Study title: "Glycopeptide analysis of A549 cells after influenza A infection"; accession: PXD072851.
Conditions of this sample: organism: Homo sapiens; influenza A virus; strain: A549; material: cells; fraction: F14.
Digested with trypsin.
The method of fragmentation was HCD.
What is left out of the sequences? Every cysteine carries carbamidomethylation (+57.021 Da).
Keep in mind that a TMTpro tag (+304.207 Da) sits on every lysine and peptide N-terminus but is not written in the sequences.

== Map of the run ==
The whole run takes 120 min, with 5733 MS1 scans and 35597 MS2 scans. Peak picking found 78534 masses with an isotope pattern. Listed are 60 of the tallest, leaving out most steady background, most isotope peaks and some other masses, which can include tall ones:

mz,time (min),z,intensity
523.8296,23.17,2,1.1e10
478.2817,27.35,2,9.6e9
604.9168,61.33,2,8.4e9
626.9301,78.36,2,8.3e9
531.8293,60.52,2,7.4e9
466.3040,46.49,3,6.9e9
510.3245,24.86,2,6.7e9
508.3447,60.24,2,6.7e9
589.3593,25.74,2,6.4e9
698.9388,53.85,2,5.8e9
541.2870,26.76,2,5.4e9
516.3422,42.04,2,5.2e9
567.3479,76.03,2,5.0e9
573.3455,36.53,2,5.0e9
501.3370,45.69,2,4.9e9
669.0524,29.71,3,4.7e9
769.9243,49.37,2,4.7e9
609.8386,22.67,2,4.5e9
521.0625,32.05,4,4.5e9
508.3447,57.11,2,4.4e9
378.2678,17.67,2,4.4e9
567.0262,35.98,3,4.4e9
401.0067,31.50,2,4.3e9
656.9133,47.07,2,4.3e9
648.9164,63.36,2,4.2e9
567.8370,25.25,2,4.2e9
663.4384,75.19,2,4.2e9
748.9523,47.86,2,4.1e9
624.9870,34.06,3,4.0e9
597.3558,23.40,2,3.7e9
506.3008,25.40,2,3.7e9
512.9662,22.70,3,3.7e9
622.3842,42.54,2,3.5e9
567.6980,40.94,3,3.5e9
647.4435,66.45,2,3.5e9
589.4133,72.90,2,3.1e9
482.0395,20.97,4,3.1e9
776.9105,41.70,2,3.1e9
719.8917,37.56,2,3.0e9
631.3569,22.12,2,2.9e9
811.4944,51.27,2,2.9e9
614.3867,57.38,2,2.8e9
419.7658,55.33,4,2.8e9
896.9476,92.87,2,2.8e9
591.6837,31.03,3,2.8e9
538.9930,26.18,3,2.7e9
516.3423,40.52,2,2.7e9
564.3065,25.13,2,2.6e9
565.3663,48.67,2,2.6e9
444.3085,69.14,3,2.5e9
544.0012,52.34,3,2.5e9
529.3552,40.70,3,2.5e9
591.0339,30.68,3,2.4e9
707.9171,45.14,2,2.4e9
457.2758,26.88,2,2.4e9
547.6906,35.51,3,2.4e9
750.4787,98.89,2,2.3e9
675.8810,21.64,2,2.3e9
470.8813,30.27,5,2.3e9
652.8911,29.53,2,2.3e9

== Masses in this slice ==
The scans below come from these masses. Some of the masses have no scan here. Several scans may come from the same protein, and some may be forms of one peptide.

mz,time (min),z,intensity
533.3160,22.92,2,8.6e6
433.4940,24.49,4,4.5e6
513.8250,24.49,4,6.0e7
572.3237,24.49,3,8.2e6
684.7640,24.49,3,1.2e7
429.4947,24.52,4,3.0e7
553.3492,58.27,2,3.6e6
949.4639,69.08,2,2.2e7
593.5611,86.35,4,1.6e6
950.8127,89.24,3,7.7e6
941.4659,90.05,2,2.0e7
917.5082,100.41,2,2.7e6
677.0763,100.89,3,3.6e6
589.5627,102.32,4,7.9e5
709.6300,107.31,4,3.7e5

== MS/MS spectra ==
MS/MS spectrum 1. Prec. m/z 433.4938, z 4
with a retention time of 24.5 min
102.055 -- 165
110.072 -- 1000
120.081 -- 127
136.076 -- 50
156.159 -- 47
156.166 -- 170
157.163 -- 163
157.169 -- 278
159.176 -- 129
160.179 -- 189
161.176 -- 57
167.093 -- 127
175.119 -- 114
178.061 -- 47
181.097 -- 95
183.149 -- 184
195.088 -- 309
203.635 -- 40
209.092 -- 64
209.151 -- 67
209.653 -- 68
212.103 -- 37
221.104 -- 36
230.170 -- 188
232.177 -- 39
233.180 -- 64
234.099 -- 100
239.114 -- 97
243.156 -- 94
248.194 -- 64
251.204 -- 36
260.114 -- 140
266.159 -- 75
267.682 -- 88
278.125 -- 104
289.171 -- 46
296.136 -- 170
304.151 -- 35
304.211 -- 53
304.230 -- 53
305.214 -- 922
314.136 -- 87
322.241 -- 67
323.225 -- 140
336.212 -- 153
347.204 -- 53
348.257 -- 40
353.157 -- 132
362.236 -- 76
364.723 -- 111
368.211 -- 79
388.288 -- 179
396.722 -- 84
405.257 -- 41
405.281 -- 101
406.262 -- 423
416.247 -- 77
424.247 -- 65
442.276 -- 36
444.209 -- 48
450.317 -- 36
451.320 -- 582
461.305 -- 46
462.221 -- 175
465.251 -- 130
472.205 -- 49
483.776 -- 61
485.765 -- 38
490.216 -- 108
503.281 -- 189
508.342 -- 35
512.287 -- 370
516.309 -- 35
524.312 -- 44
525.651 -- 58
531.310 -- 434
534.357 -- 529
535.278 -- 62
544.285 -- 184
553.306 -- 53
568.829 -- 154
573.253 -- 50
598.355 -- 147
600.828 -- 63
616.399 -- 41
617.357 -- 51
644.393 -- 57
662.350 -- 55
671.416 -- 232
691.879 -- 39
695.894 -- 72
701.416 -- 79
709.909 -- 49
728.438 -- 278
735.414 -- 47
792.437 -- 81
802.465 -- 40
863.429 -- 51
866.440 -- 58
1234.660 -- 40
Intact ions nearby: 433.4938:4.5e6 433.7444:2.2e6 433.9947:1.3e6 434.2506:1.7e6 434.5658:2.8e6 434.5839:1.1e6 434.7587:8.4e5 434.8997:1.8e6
Explained peaks: y1 +K at 451.32; y2 +M(+15.99) at 598.36; y3 +H at 735.41; y3++ at 368.21; y4 +G at 792.44; y4++ at 396.72; y5++ +H at 465.25; y7++ +GT at 544.29; y8++ +L at 600.83; b2 +EP at 531.31; b3 +L at 644.39; b4 +G at 701.42; b5 +T at 802.47; y2-CH4SO at 534.36; y3-CH4SO at 671.42; y3-CH4SO++ at 336.21; y4-CH4SO at 728.44; y4-CH4SO++ at 364.72; y7-CH4SO++ at 512.29; y7-H2O++ at 535.28; y8-CH4SO++ at 568.83; a1 at 406.26; a3 at 616.40; int. GTH-H2O at 278.13; int. GTH at 296.14; int. GTHG at 353.16; imm. E at 102.06; imm. H at 110.07; intact tag at 305.21
Top hit: EPLGTHGHM(+15.99)K 99%

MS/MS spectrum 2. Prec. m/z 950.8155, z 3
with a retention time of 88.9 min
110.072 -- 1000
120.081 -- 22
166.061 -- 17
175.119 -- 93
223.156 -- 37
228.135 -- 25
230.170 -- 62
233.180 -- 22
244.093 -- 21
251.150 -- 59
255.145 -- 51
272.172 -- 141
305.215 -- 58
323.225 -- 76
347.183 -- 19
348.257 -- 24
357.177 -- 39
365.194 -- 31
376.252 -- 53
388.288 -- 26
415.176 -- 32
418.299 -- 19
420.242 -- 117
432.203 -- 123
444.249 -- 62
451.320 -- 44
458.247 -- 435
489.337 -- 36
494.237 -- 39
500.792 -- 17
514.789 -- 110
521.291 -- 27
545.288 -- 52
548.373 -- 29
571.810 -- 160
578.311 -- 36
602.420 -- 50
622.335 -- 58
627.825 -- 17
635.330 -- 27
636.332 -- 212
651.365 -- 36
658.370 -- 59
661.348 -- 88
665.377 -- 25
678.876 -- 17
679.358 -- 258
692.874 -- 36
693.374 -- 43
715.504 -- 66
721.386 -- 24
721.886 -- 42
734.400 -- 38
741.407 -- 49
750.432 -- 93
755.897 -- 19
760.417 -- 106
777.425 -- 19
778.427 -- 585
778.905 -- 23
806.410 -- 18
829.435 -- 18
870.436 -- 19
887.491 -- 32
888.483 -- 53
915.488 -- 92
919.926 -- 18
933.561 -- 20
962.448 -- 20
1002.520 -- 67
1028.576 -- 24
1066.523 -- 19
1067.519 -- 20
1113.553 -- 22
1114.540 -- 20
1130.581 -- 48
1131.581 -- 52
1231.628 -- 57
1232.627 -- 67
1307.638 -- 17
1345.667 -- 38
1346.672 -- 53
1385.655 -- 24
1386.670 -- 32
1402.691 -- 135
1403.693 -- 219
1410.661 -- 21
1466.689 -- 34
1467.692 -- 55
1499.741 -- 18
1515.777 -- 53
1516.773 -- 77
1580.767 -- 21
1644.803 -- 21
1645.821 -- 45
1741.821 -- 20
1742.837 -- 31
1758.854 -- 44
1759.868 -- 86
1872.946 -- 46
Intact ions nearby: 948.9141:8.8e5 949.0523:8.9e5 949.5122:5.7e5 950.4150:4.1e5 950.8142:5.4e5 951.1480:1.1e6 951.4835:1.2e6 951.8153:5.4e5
Explained peaks: y1 +R at 175.12; y2 +P at 272.17; y3 +C at 432.20; y4 +L at 545.29; y5 +L at 658.37; y8 +NFM(+15.99) at 1066.52; y12 at 1466.69; b1 +D at 420.24; b2 +T at 521.29; b3 +G at 578.31; b4 +T at 679.36; b5 +V at 778.43; b6 +H at 915.49; b6++ at 458.25; b7 +L at 1028.58; b7++ at 514.79; b8++ +N at 571.81; b9++ +E at 636.33; b10++ +L at 692.87; b11++ +G at 721.39; y2-NH3 at 255.15; y3-NH3 at 415.18; y6-CH4SO at 741.41; y7-CH4SO at 888.48; y8-CH4SO at 1002.52; y9-CH4SO at 1130.58; y10-CH4SO at 1231.63; y11-CH4SO at 1345.67; y12-CH4SO at 1402.69; y13-CH4SO at 1515.78; y15-CH4SO at 1758.85; b4-H2O at 661.35; b5-H2O at 760.42; a4 at 651.37; a5 at 750.43; a6 at 887.49; int. HL-CO at 223.16; int. LN at 228.14; int. NE at 244.09; int. HL at 251.15; int. LNE at 357.18; int. HLN at 365.19; int. HLNE at 494.24; imm. H at 110.07; imm. F at 120.08; intact tag at 305.22; b10++ iso1 at 693.37; b11++ iso1 at 721.89; y8 iso1 at 1067.52; y9-CH4SO iso1 at 1131.58; y10-CH4SO iso1 at 1232.63; y11-CH4SO iso1 at 1346.67; y12-CH4SO iso1 at 1403.69; y12 iso1 at 1467.69; y13-CH4SO iso1 at 1516.77; y15-CH4SO iso1 at 1759.87
Top hit: DTGTVHLNELGNTQNFM(+15.99)LLCPR 99%

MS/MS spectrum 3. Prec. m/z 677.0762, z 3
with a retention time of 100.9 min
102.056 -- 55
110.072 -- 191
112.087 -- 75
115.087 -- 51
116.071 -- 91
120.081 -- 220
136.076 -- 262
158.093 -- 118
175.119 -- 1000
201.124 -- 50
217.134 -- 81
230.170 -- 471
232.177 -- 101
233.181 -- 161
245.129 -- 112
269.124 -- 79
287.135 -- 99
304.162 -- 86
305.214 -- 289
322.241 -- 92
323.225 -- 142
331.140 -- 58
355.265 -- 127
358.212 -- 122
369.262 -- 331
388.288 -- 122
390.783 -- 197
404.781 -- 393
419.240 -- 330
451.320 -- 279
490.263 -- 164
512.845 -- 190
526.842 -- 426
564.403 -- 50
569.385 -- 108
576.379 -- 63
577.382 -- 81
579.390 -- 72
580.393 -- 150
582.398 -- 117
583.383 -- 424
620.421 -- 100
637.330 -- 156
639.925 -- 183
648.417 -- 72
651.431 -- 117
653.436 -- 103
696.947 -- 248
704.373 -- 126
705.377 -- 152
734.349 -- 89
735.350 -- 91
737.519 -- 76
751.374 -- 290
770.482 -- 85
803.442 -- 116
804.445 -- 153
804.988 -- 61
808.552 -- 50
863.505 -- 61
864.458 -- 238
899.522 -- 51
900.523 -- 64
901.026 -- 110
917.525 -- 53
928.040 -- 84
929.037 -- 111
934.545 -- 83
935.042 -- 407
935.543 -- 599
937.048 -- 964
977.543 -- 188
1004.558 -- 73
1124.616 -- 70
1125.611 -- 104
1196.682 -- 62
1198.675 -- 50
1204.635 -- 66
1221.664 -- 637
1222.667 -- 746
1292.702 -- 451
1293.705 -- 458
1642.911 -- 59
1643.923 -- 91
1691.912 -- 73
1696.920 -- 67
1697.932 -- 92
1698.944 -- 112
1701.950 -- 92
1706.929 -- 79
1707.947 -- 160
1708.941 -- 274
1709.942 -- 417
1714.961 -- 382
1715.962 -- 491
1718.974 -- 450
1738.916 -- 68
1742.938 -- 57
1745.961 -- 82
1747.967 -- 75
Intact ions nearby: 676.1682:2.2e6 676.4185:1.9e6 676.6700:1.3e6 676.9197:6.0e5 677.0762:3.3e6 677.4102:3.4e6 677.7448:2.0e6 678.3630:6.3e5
Explained peaks: y1 +R at 175.12; y2 +E at 304.16; y4 +SV at 490.26; y5 +F at 637.33; y6 +N at 751.37; y7 +L at 864.46; y8 +L at 977.54; y9 +F at 1124.62; y10 +P at 1221.66; y11 +A at 1292.70; b1 +K at 737.52; b1++ at 369.26; b2 +A at 808.55; b2++ at 404.78; b4++ +PF at 526.84; b5++ +L at 583.38; b6++ +L at 639.93; b7++ +N at 696.95; b8++ +F at 770.48; y1-NH3 at 158.09; y2-NH3 at 287.14; y6-NH3 at 734.35; y10-NH3 at 1204.64; b9-H2O++ at 804.99; int. PFL at 358.21; imm. E at 102.06; imm. R-NH3 at 112.09; imm. F at 120.08; intact tag at 305.21; y10 iso1 at 1222.67; y11 iso1 at 1293.71
Top hit: KAPFLLNFSVER 99%

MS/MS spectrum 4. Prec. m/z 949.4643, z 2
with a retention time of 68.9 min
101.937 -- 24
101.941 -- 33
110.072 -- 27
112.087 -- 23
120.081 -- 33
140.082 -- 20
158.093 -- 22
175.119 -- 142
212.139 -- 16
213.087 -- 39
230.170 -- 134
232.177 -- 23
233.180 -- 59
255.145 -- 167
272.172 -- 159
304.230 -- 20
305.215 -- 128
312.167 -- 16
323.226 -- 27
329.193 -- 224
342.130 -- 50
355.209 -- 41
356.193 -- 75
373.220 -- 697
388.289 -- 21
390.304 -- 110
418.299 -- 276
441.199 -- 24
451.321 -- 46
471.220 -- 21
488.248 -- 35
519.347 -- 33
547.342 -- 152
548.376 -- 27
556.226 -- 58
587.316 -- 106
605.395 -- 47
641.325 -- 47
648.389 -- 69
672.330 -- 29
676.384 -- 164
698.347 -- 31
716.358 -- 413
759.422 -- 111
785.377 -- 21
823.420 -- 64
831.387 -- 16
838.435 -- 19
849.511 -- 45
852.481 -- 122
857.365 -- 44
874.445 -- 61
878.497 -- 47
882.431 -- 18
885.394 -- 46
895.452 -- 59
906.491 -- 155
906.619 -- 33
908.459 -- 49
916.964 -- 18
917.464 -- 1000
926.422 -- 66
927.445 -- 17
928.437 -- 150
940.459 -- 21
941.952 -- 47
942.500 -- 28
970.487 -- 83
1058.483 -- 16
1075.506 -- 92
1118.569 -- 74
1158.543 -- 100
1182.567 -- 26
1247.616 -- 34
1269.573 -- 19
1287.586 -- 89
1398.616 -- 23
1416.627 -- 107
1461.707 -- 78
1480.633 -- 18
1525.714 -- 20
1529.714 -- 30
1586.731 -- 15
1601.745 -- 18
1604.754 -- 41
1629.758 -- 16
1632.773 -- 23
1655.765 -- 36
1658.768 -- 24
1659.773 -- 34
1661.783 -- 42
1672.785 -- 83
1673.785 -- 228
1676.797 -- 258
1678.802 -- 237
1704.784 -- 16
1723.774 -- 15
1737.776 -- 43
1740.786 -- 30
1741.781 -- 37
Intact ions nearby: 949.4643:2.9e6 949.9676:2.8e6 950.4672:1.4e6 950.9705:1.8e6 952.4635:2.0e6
Explained peaks: y1 +R at 175.12; y2 +P at 272.17; y3 +T at 373.22; y4 +D at 488.25; y5 +V at 587.32; y6 +E at 716.36; y7 +D at 831.39; y8 +P at 928.44; y9 +F at 1075.51; y12 +EEM(+15.99) at 1480.63; b1 +L at 418.30; b2 +E at 547.34; b3 +E at 676.38; b4 +M(+15.99) at 823.42; b5 +F at 970.49; b7 +PD at 1182.57; b10 +EVD at 1525.71; y1-NH3 at 158.09; y2-NH3 at 255.15; y3-H2O at 355.21; y3-NH3 at 356.19; y4-NH3 at 471.22; y6-H2O at 698.35; y9-NH3 at 1058.48; y10-CH4SO at 1158.54; y11-CH4SO at 1287.59; y12-CH4SO at 1416.63; b4-CH4SO at 759.42; b5-CH4SO at 906.49; b7-CH4SO at 1118.57; b8-CH4SO at 1247.62; b10-CH4SO at 1461.71; a1 at 390.30; a2 at 519.35; a3 at 648.39; p-CH4SO++ at 917.46; p-H2O++ at 940.46; int. PDE at 342.13; int. PDEV at 441.20; int. PDEVD at 556.23; imm. R-NH3 at 112.09; imm. F at 120.08; intact tag at 305.22
Top hit: LEEM(+15.99)FPDEVDTPR 99%

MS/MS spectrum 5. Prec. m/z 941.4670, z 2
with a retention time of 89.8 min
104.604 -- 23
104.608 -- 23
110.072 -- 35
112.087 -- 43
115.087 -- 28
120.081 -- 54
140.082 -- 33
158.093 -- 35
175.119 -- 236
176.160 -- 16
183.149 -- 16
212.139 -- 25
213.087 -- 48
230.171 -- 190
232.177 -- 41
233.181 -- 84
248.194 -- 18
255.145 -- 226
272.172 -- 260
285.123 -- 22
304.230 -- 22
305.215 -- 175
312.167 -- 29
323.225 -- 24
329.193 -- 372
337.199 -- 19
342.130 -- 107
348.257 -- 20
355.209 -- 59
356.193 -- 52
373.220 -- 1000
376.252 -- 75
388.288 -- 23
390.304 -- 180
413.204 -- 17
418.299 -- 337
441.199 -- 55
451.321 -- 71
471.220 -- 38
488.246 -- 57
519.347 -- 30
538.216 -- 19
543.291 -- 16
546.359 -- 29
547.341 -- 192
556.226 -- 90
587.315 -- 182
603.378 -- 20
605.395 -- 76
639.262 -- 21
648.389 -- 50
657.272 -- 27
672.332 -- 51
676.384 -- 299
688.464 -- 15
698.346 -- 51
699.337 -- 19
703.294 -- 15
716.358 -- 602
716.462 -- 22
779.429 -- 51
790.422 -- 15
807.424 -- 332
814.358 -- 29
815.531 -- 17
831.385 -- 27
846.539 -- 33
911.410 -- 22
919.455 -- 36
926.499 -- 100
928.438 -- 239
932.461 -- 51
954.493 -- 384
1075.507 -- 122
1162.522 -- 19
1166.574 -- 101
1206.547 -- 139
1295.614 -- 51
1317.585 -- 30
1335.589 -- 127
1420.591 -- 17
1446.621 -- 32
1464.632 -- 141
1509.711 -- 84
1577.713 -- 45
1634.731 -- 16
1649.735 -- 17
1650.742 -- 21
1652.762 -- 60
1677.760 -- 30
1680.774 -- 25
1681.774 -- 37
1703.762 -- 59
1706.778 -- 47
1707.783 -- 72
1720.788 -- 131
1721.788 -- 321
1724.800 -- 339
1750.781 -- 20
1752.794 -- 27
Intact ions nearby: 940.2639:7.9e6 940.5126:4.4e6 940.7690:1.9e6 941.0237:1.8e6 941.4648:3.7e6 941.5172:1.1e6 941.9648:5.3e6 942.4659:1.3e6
Against scan 4, this peptide measures about 15.99 Da lighter. Shared peaks include that scan's y2, y3, y4, y5, y6, y7, y8 and y9. Moved by the same mass: scan 4's b4 to 807.42, b5 to 954.49, b7 to 1166.57, b10 to 1509.71, y12 to 1464.63.
Explained peaks: y1 +R at 175.12; y2 +P at 272.17; y3 +T at 373.22; y4 +D at 488.25; y5 +V at 587.32; y6 +E at 716.36; y7 +D at 831.39; y8 +P at 928.44; y9 +F at 1075.51; y10 +M at 1206.55; y11 +E at 1335.59; y12 +E at 1464.63; b1 +L at 418.30; b2 +E at 547.34; b3 +E at 676.38; b4 +M at 807.42; b5 +F at 954.49; b7 +PD at 1166.57; b8 +E at 1295.61; b10 +VD at 1509.71; y1-NH3 at 158.09; y2-NH3 at 255.15; y3-H2O at 355.21; y3-NH3 at 356.19; y4-NH3 at 471.22; y6-H2O at 698.35; y6-NH3 at 699.34; y7-NH3 at 814.36; y8-NH3 at 911.41; y11-H2O at 1317.59; y12-H2O at 1446.62; a1 at 390.30; a2 at 519.35; a3 at 648.39; a4 at 779.43; a5 at 926.50; p-H2O++ at 932.46; int. PD at 213.09; int. PDE at 342.13; int. VDTP at 413.20; int. PDEV at 441.20; int. PDEVD at 556.23; int. PDEVDT at 657.27; imm. R-NH3 at 112.09; imm. F at 120.08; intact tag at 305.22
Top hit: LEEMFPDEVDTPR 99%

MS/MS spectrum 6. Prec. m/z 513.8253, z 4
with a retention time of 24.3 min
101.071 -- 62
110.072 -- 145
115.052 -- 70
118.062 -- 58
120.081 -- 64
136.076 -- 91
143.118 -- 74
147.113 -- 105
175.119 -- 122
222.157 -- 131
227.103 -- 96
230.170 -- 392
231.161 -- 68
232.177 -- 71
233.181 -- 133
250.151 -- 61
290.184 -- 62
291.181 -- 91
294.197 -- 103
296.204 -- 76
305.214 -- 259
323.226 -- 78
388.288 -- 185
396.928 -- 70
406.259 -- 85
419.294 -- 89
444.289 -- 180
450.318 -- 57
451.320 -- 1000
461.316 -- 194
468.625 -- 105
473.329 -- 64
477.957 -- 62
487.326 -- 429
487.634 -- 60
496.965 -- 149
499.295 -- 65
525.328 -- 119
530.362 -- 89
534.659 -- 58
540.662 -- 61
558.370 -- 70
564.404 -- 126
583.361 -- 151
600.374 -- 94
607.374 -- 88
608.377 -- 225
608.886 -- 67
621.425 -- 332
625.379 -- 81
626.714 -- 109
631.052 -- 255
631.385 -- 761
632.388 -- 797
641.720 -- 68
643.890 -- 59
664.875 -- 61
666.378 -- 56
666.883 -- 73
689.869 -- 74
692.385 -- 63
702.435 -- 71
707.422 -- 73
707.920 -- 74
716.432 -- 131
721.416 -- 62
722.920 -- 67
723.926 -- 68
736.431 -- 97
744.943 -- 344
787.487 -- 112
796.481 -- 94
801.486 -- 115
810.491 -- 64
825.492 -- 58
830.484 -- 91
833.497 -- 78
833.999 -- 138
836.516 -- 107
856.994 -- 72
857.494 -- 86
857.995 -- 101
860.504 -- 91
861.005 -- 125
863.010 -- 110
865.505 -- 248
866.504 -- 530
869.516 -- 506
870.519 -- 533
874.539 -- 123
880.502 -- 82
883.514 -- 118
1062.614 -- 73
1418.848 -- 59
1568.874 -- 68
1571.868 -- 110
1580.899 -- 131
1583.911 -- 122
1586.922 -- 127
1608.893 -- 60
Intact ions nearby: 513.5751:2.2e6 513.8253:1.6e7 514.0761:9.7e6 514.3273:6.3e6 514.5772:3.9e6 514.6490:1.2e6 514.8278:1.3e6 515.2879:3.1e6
Explained peaks: y1 +K at 451.32; y2 +I at 564.40; y3 +G at 621.43; y5 +SQ at 836.52; y7 +PE at 1062.61; y9++ +PK at 796.48; b1 +R at 461.32; b1++ at 231.16; b2 +P at 558.37; b5++ +KPE at 608.89; b5+++ at 406.26; b7++ +SQ at 716.43; b7+++ at 477.96; b8++ +G at 744.94; b8+++ at 496.97; b9++ +I at 801.49; b9+++ at 534.66; y9-H2O++ at 787.49; b3-NH3++ at 487.33; b5-NH3++ at 600.37; b6-NH3++ at 643.89; b7-H2O++ at 707.42; b7-NH3++ at 707.92; b8-NH3++ at 736.43; imm. Q at 101.07; intact tag at 305.21
Top hit: RPKPESQGIK 99%

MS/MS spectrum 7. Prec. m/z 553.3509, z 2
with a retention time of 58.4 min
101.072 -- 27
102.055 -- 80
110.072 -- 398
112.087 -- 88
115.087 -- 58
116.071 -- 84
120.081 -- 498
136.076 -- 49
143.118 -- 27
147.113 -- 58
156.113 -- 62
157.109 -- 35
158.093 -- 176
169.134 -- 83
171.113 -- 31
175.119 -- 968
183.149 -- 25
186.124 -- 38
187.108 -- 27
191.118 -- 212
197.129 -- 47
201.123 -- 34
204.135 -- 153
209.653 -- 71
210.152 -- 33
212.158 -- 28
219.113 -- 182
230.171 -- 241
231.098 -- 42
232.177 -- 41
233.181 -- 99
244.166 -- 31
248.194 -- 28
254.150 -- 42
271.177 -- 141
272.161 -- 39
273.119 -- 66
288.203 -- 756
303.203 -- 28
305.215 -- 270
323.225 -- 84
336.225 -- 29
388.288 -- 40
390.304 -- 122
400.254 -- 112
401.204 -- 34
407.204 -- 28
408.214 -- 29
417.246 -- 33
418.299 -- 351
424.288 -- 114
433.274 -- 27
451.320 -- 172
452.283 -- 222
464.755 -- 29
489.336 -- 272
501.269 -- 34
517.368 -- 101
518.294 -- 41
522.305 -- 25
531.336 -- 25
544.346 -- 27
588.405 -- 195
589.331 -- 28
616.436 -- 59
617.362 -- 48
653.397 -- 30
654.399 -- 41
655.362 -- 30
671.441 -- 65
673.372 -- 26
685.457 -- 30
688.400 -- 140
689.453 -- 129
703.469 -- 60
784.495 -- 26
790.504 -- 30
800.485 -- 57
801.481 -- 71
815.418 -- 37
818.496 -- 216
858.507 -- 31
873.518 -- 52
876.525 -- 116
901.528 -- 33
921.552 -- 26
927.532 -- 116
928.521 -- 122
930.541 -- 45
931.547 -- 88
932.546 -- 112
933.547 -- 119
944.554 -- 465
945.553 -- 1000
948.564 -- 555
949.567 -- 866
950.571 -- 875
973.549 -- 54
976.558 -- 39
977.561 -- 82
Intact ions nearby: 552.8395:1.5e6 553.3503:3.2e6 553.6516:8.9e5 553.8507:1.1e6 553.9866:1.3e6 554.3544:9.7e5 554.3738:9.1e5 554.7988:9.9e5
Explained peaks: y1 +R at 175.12; y2 +L at 288.20; y3 +E at 417.25; y4 +T at 518.29; y5 +V at 617.36; y6 +A at 688.40; b1 +L at 418.30; b2 +A at 489.34; b3 +V at 588.41; b4 +T at 689.45; b5 +E at 818.50; y1-H2O at 157.11; y1-NH3 at 158.09; y2-NH3 at 271.18; y4-NH3 at 501.27; b4-H2O at 671.44; b5-H2O at 800.49; a1 at 390.30; a5 at 790.50; p-H2O++ at 544.35; int. AVT-H2O at 254.15; int. AVT at 272.16; int. AVTE at 401.20; imm. E at 102.06; imm. R-NH3 at 112.09; intact tag at 305.22
Top hit: LAVTELR 99%

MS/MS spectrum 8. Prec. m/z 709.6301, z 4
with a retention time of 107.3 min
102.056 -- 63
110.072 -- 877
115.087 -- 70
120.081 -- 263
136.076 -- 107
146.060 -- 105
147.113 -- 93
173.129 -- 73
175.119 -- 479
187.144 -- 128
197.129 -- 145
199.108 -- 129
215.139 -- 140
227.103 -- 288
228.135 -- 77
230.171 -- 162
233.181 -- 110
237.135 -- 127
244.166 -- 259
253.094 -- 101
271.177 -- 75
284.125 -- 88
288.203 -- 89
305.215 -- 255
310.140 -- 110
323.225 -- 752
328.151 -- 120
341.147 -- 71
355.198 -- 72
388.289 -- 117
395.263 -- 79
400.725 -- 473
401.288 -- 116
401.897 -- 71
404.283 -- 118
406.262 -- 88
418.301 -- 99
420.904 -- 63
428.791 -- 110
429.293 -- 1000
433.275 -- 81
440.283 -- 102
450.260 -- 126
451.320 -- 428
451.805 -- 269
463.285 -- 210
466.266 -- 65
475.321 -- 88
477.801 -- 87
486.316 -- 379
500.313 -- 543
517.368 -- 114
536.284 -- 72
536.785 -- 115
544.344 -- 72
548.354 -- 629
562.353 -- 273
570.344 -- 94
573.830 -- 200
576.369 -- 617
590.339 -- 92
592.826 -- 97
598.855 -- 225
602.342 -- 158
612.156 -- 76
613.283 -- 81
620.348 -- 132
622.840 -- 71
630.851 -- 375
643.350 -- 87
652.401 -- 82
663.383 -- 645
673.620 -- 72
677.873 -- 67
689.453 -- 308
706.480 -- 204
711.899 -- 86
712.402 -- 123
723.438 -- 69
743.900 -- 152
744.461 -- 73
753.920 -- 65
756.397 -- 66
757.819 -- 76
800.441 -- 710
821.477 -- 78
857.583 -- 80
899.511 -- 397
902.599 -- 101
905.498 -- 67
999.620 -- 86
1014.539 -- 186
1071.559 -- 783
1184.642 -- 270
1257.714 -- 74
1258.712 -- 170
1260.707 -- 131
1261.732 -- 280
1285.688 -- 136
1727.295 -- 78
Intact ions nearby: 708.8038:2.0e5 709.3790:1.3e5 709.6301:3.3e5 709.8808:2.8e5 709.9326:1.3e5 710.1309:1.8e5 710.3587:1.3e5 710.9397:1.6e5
Explained peaks: y1 +R at 175.12; y2 +L at 288.20; y3 +L at 401.29; y4 +F at 548.35; y5 +D at 663.38; y6 +H at 800.44; y6++ at 400.73; y7 +V at 899.51; y7++ at 450.26; y8 +D at 1014.54; y9 +G at 1071.56; y9++ at 536.28; y10 +L at 1184.64; y10++ at 592.83; y11 +T at 1285.69; y11++ at 643.35; y13++ +PE at 756.40; b1 +T at 406.26; b2 +G at 463.29; b3 +I at 576.37; b4 +L at 689.45; y2-NH3 at 271.18; b7-CH4SO at 999.62; int. TL-CO at 187.14; int. TL-H2O at 197.13; int. PE-CO at 199.11; int. TL at 215.14; int. PE at 227.10; int. LN at 228.14; int. VH at 237.14; int. HD at 253.09; int. GPE at 284.13; int. PET-H2O at 310.14; int. PET at 328.15; int. GGPE at 341.15; int. PETLGD at 613.28; imm. E at 102.06; imm. H at 110.07; imm. F at 120.08; intact tag at 305.22
Top hit: TGILM(+15.99)LNM(+15.99)GGPETLGDVHDFLLR 90%

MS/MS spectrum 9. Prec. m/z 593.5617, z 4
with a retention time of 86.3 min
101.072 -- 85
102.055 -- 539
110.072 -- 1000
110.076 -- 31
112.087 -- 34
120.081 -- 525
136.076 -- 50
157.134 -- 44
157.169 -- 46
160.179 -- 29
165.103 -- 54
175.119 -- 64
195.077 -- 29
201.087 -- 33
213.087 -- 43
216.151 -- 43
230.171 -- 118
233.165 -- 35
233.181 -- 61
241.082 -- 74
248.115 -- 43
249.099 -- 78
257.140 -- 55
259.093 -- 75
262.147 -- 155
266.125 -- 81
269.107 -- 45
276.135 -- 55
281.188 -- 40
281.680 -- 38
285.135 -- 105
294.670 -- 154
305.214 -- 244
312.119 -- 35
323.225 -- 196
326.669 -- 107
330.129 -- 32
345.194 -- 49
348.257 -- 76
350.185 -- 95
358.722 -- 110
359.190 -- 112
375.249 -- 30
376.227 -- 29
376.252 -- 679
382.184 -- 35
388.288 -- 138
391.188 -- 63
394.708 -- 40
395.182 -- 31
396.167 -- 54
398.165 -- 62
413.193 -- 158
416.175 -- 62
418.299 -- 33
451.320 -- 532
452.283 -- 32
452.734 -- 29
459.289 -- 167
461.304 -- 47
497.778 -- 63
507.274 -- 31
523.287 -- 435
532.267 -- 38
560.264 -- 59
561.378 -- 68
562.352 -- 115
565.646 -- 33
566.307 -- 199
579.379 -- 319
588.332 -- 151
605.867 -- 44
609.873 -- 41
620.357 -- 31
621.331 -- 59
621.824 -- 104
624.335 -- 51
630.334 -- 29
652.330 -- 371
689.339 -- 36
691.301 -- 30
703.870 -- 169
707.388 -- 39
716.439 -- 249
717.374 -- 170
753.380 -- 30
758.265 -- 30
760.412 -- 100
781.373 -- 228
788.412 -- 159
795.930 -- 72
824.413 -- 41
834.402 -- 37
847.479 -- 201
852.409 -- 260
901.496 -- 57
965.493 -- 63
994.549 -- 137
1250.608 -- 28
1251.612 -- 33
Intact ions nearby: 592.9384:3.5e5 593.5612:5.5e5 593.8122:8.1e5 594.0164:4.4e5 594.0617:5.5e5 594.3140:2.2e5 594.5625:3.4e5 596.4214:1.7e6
Explained peaks: y1 +K at 451.32; y2 +Q at 579.38; y3 +H at 716.44; y3++ at 358.72; y4 +M at 847.48; y5 +F at 994.55; y5++ at 497.78; y6++ +H at 566.31; y7++ +Q at 630.33; y8++ +F at 703.87; y9++ +L at 760.41; y9+++ at 507.27; y10++ +A at 795.93; b1 +A at 376.25; b2 +M(+15.99) at 523.29; b3 +E at 652.33; b4 +E at 781.37; b5 +A at 852.41; b6 +L at 965.49; b9++ +FQH at 689.34; y2-NH3 at 562.35; y2-NH3++ at 281.68; y7-NH3++ at 621.82; b2-CH4SO at 459.29; b3-CH4SO at 588.33; b4-CH4SO at 717.37; b5-CH4SO at 788.41; b5-H2O at 834.40; b6-CH4SO at 901.50; a1 at 348.26; a3 at 624.34; a4 at 753.38; a5 at 824.41; int. EA at 201.09; int. EE-H2O at 241.08; int. HF-CO at 257.14; int. EE at 259.09; int. QH at 266.13; int. MH at 269.11; int. FQ at 276.14; int. HF at 285.14; int. EEA-H2O at 312.12; int. EEA at 330.13; int. FQH at 413.19; int. HFM at 416.18; int. FQHF at 560.26; imm. Q at 101.07; imm. E at 102.06; imm. H at 110.07; imm. F at 120.08; intact tag at 305.21
Top hit: AM(+15.99)EEALFQHFMHQK 99%

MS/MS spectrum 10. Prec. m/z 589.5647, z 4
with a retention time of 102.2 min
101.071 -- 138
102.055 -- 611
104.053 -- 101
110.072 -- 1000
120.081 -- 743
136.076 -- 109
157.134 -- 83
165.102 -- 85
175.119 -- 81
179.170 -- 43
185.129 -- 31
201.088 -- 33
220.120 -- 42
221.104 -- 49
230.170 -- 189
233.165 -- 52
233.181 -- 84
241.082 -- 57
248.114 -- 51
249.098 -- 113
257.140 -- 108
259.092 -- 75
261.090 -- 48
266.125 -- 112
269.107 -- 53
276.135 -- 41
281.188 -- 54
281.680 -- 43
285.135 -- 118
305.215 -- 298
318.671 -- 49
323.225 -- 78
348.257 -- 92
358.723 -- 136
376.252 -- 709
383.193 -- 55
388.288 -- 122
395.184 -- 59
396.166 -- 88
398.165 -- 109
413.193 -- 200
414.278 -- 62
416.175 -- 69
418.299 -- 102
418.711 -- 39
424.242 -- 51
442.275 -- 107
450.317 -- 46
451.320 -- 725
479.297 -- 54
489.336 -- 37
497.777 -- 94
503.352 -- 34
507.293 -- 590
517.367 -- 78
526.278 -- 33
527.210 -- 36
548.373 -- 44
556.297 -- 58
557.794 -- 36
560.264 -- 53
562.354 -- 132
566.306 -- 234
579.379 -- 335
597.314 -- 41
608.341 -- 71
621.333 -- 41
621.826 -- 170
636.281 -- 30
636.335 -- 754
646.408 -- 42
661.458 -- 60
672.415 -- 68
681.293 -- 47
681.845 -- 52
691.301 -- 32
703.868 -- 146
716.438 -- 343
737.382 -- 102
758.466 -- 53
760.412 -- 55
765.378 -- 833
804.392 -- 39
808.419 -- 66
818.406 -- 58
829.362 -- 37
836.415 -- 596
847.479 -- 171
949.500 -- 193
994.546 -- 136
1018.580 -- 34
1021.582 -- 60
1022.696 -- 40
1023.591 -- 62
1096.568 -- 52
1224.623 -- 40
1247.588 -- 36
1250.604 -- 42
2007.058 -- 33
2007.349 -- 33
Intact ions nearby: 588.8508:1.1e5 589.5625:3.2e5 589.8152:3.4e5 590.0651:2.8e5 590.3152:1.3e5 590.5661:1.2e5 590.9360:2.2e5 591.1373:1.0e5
Relative to scan 9, this peptide measures about 15.99 Da lighter. The peaks in common include that scan's y3, y3++, y4, y5, y5++, y6++, y8++ and y9++. Shifted by that mass: scan 9's b2 to 507.29, b3 to 636.34, b4 to 765.38, b5 to 836.42, b6 to 949.50.
Explained peaks: y1 +K at 451.32; y2 +Q at 579.38; y3 +H at 716.44; y3++ at 358.72; y4 +M at 847.48; y4++ at 424.24; y5 +F at 994.55; y5++ at 497.78; y6++ +H at 566.31; y8++ +FQ at 703.87; y9++ +L at 760.41; b1 +A at 376.25; b2 +M at 507.29; b3 +E at 636.34; b4 +E at 765.38; b5 +A at 836.42; b6 +L at 949.50; b7 +F at 1096.57; b8 +Q at 1224.62; y2-NH3 at 562.35; y2-NH3++ at 281.68; y6-NH3++ at 557.79; y7-NH3++ at 621.83; b5-H2O at 818.41; a1 at 348.26; a2 at 479.30; a3 at 608.34; a4 at 737.38; a5 at 808.42; int. AL-CO at 157.13; int. AL at 185.13; int. EA at 201.09; int. EE-H2O at 241.08; int. HF-CO at 257.14; int. EE at 259.09; int. ME at 261.09; int. QH at 266.13; int. MH at 269.11; int. FQ at 276.14; int. HF at 285.14; int. FQH at 413.19; int. HFM at 416.18; int. LFQH at 526.28; int. FQHF at 560.26; imm. Q at 101.07; imm. E at 102.06; imm. M at 104.05; imm. H at 110.07; imm. F at 120.08; intact tag at 305.22
Top hit: AMEEALFQHFMHQK 99%

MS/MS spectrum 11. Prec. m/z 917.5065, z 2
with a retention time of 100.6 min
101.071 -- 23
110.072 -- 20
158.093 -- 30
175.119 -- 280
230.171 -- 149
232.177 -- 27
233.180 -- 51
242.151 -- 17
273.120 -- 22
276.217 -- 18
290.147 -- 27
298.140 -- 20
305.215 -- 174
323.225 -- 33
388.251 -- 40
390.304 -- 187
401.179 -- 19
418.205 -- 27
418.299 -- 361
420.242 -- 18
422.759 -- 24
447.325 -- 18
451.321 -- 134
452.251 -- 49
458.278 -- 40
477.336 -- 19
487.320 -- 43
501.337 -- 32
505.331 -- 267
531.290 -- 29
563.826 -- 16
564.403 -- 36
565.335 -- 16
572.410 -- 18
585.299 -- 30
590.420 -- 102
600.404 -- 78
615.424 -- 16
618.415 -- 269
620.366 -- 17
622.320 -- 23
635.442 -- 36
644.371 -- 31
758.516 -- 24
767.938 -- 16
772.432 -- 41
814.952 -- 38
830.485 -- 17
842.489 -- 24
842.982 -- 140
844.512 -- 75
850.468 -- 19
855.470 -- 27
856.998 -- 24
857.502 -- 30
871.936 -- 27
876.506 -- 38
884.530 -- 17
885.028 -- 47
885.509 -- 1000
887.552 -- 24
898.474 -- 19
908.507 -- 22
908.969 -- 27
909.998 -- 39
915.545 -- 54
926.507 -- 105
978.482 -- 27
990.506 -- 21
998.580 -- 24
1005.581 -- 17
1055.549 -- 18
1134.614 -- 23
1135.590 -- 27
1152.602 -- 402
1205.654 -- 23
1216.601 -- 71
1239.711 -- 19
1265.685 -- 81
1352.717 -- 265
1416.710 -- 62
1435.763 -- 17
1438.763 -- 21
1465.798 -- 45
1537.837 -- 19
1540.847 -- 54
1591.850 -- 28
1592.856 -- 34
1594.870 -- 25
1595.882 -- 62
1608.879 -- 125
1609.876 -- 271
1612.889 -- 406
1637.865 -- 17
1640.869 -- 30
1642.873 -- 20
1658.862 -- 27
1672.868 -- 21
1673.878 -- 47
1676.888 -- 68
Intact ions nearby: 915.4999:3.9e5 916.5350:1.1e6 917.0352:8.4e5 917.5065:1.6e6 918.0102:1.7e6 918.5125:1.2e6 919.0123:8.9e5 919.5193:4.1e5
Explained peaks: y1 +R at 175.12; y2 +D at 290.15; y3 +Q at 418.21; y4 +L at 531.29; y5 +L at 644.37; y6 +Q at 772.43; y8 +AM(+15.99) at 990.51; y10 +PE at 1216.60; y12 +SL at 1416.71; b1 +I at 418.30; b2 +S at 505.33; b3 +L at 618.42; b5 +PE at 844.51; b6 +A at 915.55; y1-NH3 at 158.09; y2-NH3 at 273.12; y3-NH3 at 401.18; y7-CH4SO at 855.47; y8-CH4SO at 926.51; y9-CH4SO at 1055.55; y10-CH4SO at 1152.60; y11-CH4SO at 1265.69; y12-CH4SO at 1352.72; b2-H2O at 487.32; b3-H2O at 600.40; b7-CH4SO at 998.58; b12-NH3 at 1642.87; a1 at 390.30; a2 at 477.34; a3 at 590.42; a6 at 887.55; p-CH4SO++ at 885.51; p-H2O++ at 908.51; int. PEA at 298.14; imm. Q at 101.07; intact tag at 305.22
Top hit: ISLPEAM(+15.99)QLLQDR 99%

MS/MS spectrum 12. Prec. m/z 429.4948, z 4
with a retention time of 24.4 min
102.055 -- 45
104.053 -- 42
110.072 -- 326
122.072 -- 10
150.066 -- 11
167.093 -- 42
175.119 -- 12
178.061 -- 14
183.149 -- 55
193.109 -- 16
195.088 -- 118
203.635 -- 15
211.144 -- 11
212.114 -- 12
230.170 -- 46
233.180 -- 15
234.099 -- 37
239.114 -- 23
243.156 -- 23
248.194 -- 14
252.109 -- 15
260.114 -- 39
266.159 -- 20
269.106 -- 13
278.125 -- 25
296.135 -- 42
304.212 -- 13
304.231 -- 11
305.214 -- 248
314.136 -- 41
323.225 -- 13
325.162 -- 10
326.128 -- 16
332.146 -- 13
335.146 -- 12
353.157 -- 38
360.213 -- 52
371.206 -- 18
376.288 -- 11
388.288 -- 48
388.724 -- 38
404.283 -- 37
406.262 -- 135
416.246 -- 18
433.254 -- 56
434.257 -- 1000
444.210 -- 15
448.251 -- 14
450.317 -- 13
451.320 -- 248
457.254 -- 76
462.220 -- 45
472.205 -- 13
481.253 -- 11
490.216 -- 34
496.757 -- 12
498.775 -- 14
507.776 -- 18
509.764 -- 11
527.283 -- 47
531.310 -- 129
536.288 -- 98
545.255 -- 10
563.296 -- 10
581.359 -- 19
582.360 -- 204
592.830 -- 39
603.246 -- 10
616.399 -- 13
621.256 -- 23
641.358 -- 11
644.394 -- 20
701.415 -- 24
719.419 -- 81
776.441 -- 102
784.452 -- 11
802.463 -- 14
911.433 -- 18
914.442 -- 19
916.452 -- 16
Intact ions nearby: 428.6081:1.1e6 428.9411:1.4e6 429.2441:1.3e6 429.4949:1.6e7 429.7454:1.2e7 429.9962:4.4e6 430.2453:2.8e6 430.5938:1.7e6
Against scan 1, the neutral mass is about 16.00 Da lighter. Shared peaks include that scan's b2, b3, b4, b5 and y1. Moved by the same mass, divided by the ion's charge: that scan's y2 to 582.36, y3 to 719.42, y3++ to 360.21, y4 to 776.44, y4++ to 388.72.
Explained peaks: y1 +K at 451.32; y2 +M at 582.36; y3 +H at 719.42; y3++ at 360.21; y4 +G at 776.44; y4++ at 388.72; y5++ +H at 457.25; y6++ +T at 507.78; y7++ +G at 536.29; y8++ +L at 592.83; y9++ +P at 641.36; b1 +E at 434.26; b2 +P at 531.31; b3 +L at 644.39; b4 +G at 701.42; b5 +T at 802.46; b7++ +HG at 498.78; y7-H2O++ at 527.28; b5-H2O at 784.45; a1 at 406.26; a3 at 616.40; int. HG-CO at 167.09; int. PL-CO at 183.15; int. HG at 195.09; int. PL at 211.14; int. TH at 239.11; int. HM at 269.11; int. GTH-H2O at 278.13; int. GTH at 296.14; int. GHM at 326.13; int. HGH at 332.15; int. GTHG at 353.16; int. PLGTHG at 563.30; imm. E at 102.06; imm. M at 104.05; imm. H at 110.07; intact tag at 305.21
Top hit: EPLGTHGHMK 99%

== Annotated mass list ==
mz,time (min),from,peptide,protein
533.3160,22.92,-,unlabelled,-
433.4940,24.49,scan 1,EPLGTHGHM(+15.99)K,TSR1
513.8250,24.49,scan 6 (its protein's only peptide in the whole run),RPKPESQGIK,ZNF281 (rests on one peptide)
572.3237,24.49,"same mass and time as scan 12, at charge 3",EPLGTHGHMK,TSR1
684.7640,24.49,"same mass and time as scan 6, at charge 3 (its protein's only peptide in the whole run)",RPKPESQGIK,ZNF281 (rests on one peptide)
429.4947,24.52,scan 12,EPLGTHGHMK,TSR1
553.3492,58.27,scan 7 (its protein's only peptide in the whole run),LAVTELR,PEX6 (rests on one peptide)
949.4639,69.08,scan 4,LEEM(+15.99)FPDEVDTPR,TSR1
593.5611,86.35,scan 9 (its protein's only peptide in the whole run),AM(+15.99)EEALFQHFMHQK,SP110 (rests on one peptide)
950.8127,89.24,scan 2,DTGTVHLNELGNTQNFM(+15.99)LLCPR,TSR1
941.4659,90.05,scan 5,LEEMFPDEVDTPR,TSR1
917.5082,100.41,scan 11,ISLPEAM(+15.99)QLLQDR,TSR1
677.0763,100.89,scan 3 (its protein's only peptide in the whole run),KAPFLLNFSVER,MTERF3 (rests on one peptide)
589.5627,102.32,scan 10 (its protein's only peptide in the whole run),AMEEALFQHFMHQK,SP110 (rests on one peptide)
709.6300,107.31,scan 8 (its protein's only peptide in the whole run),TGILM(+15.99)LNM(+15.99)GGPETLGDVHDFLLR,FECH (rests on one peptide)

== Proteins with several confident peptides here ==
- Scans 1, 2, 4, 5, 11 and 12: 4 peptides of Pre-rRNA-processing protein TSR1 homolog (TSR1, Q2NL82). These scans cover residues 94-128, 480-492 and 743-752 of its 804 residues.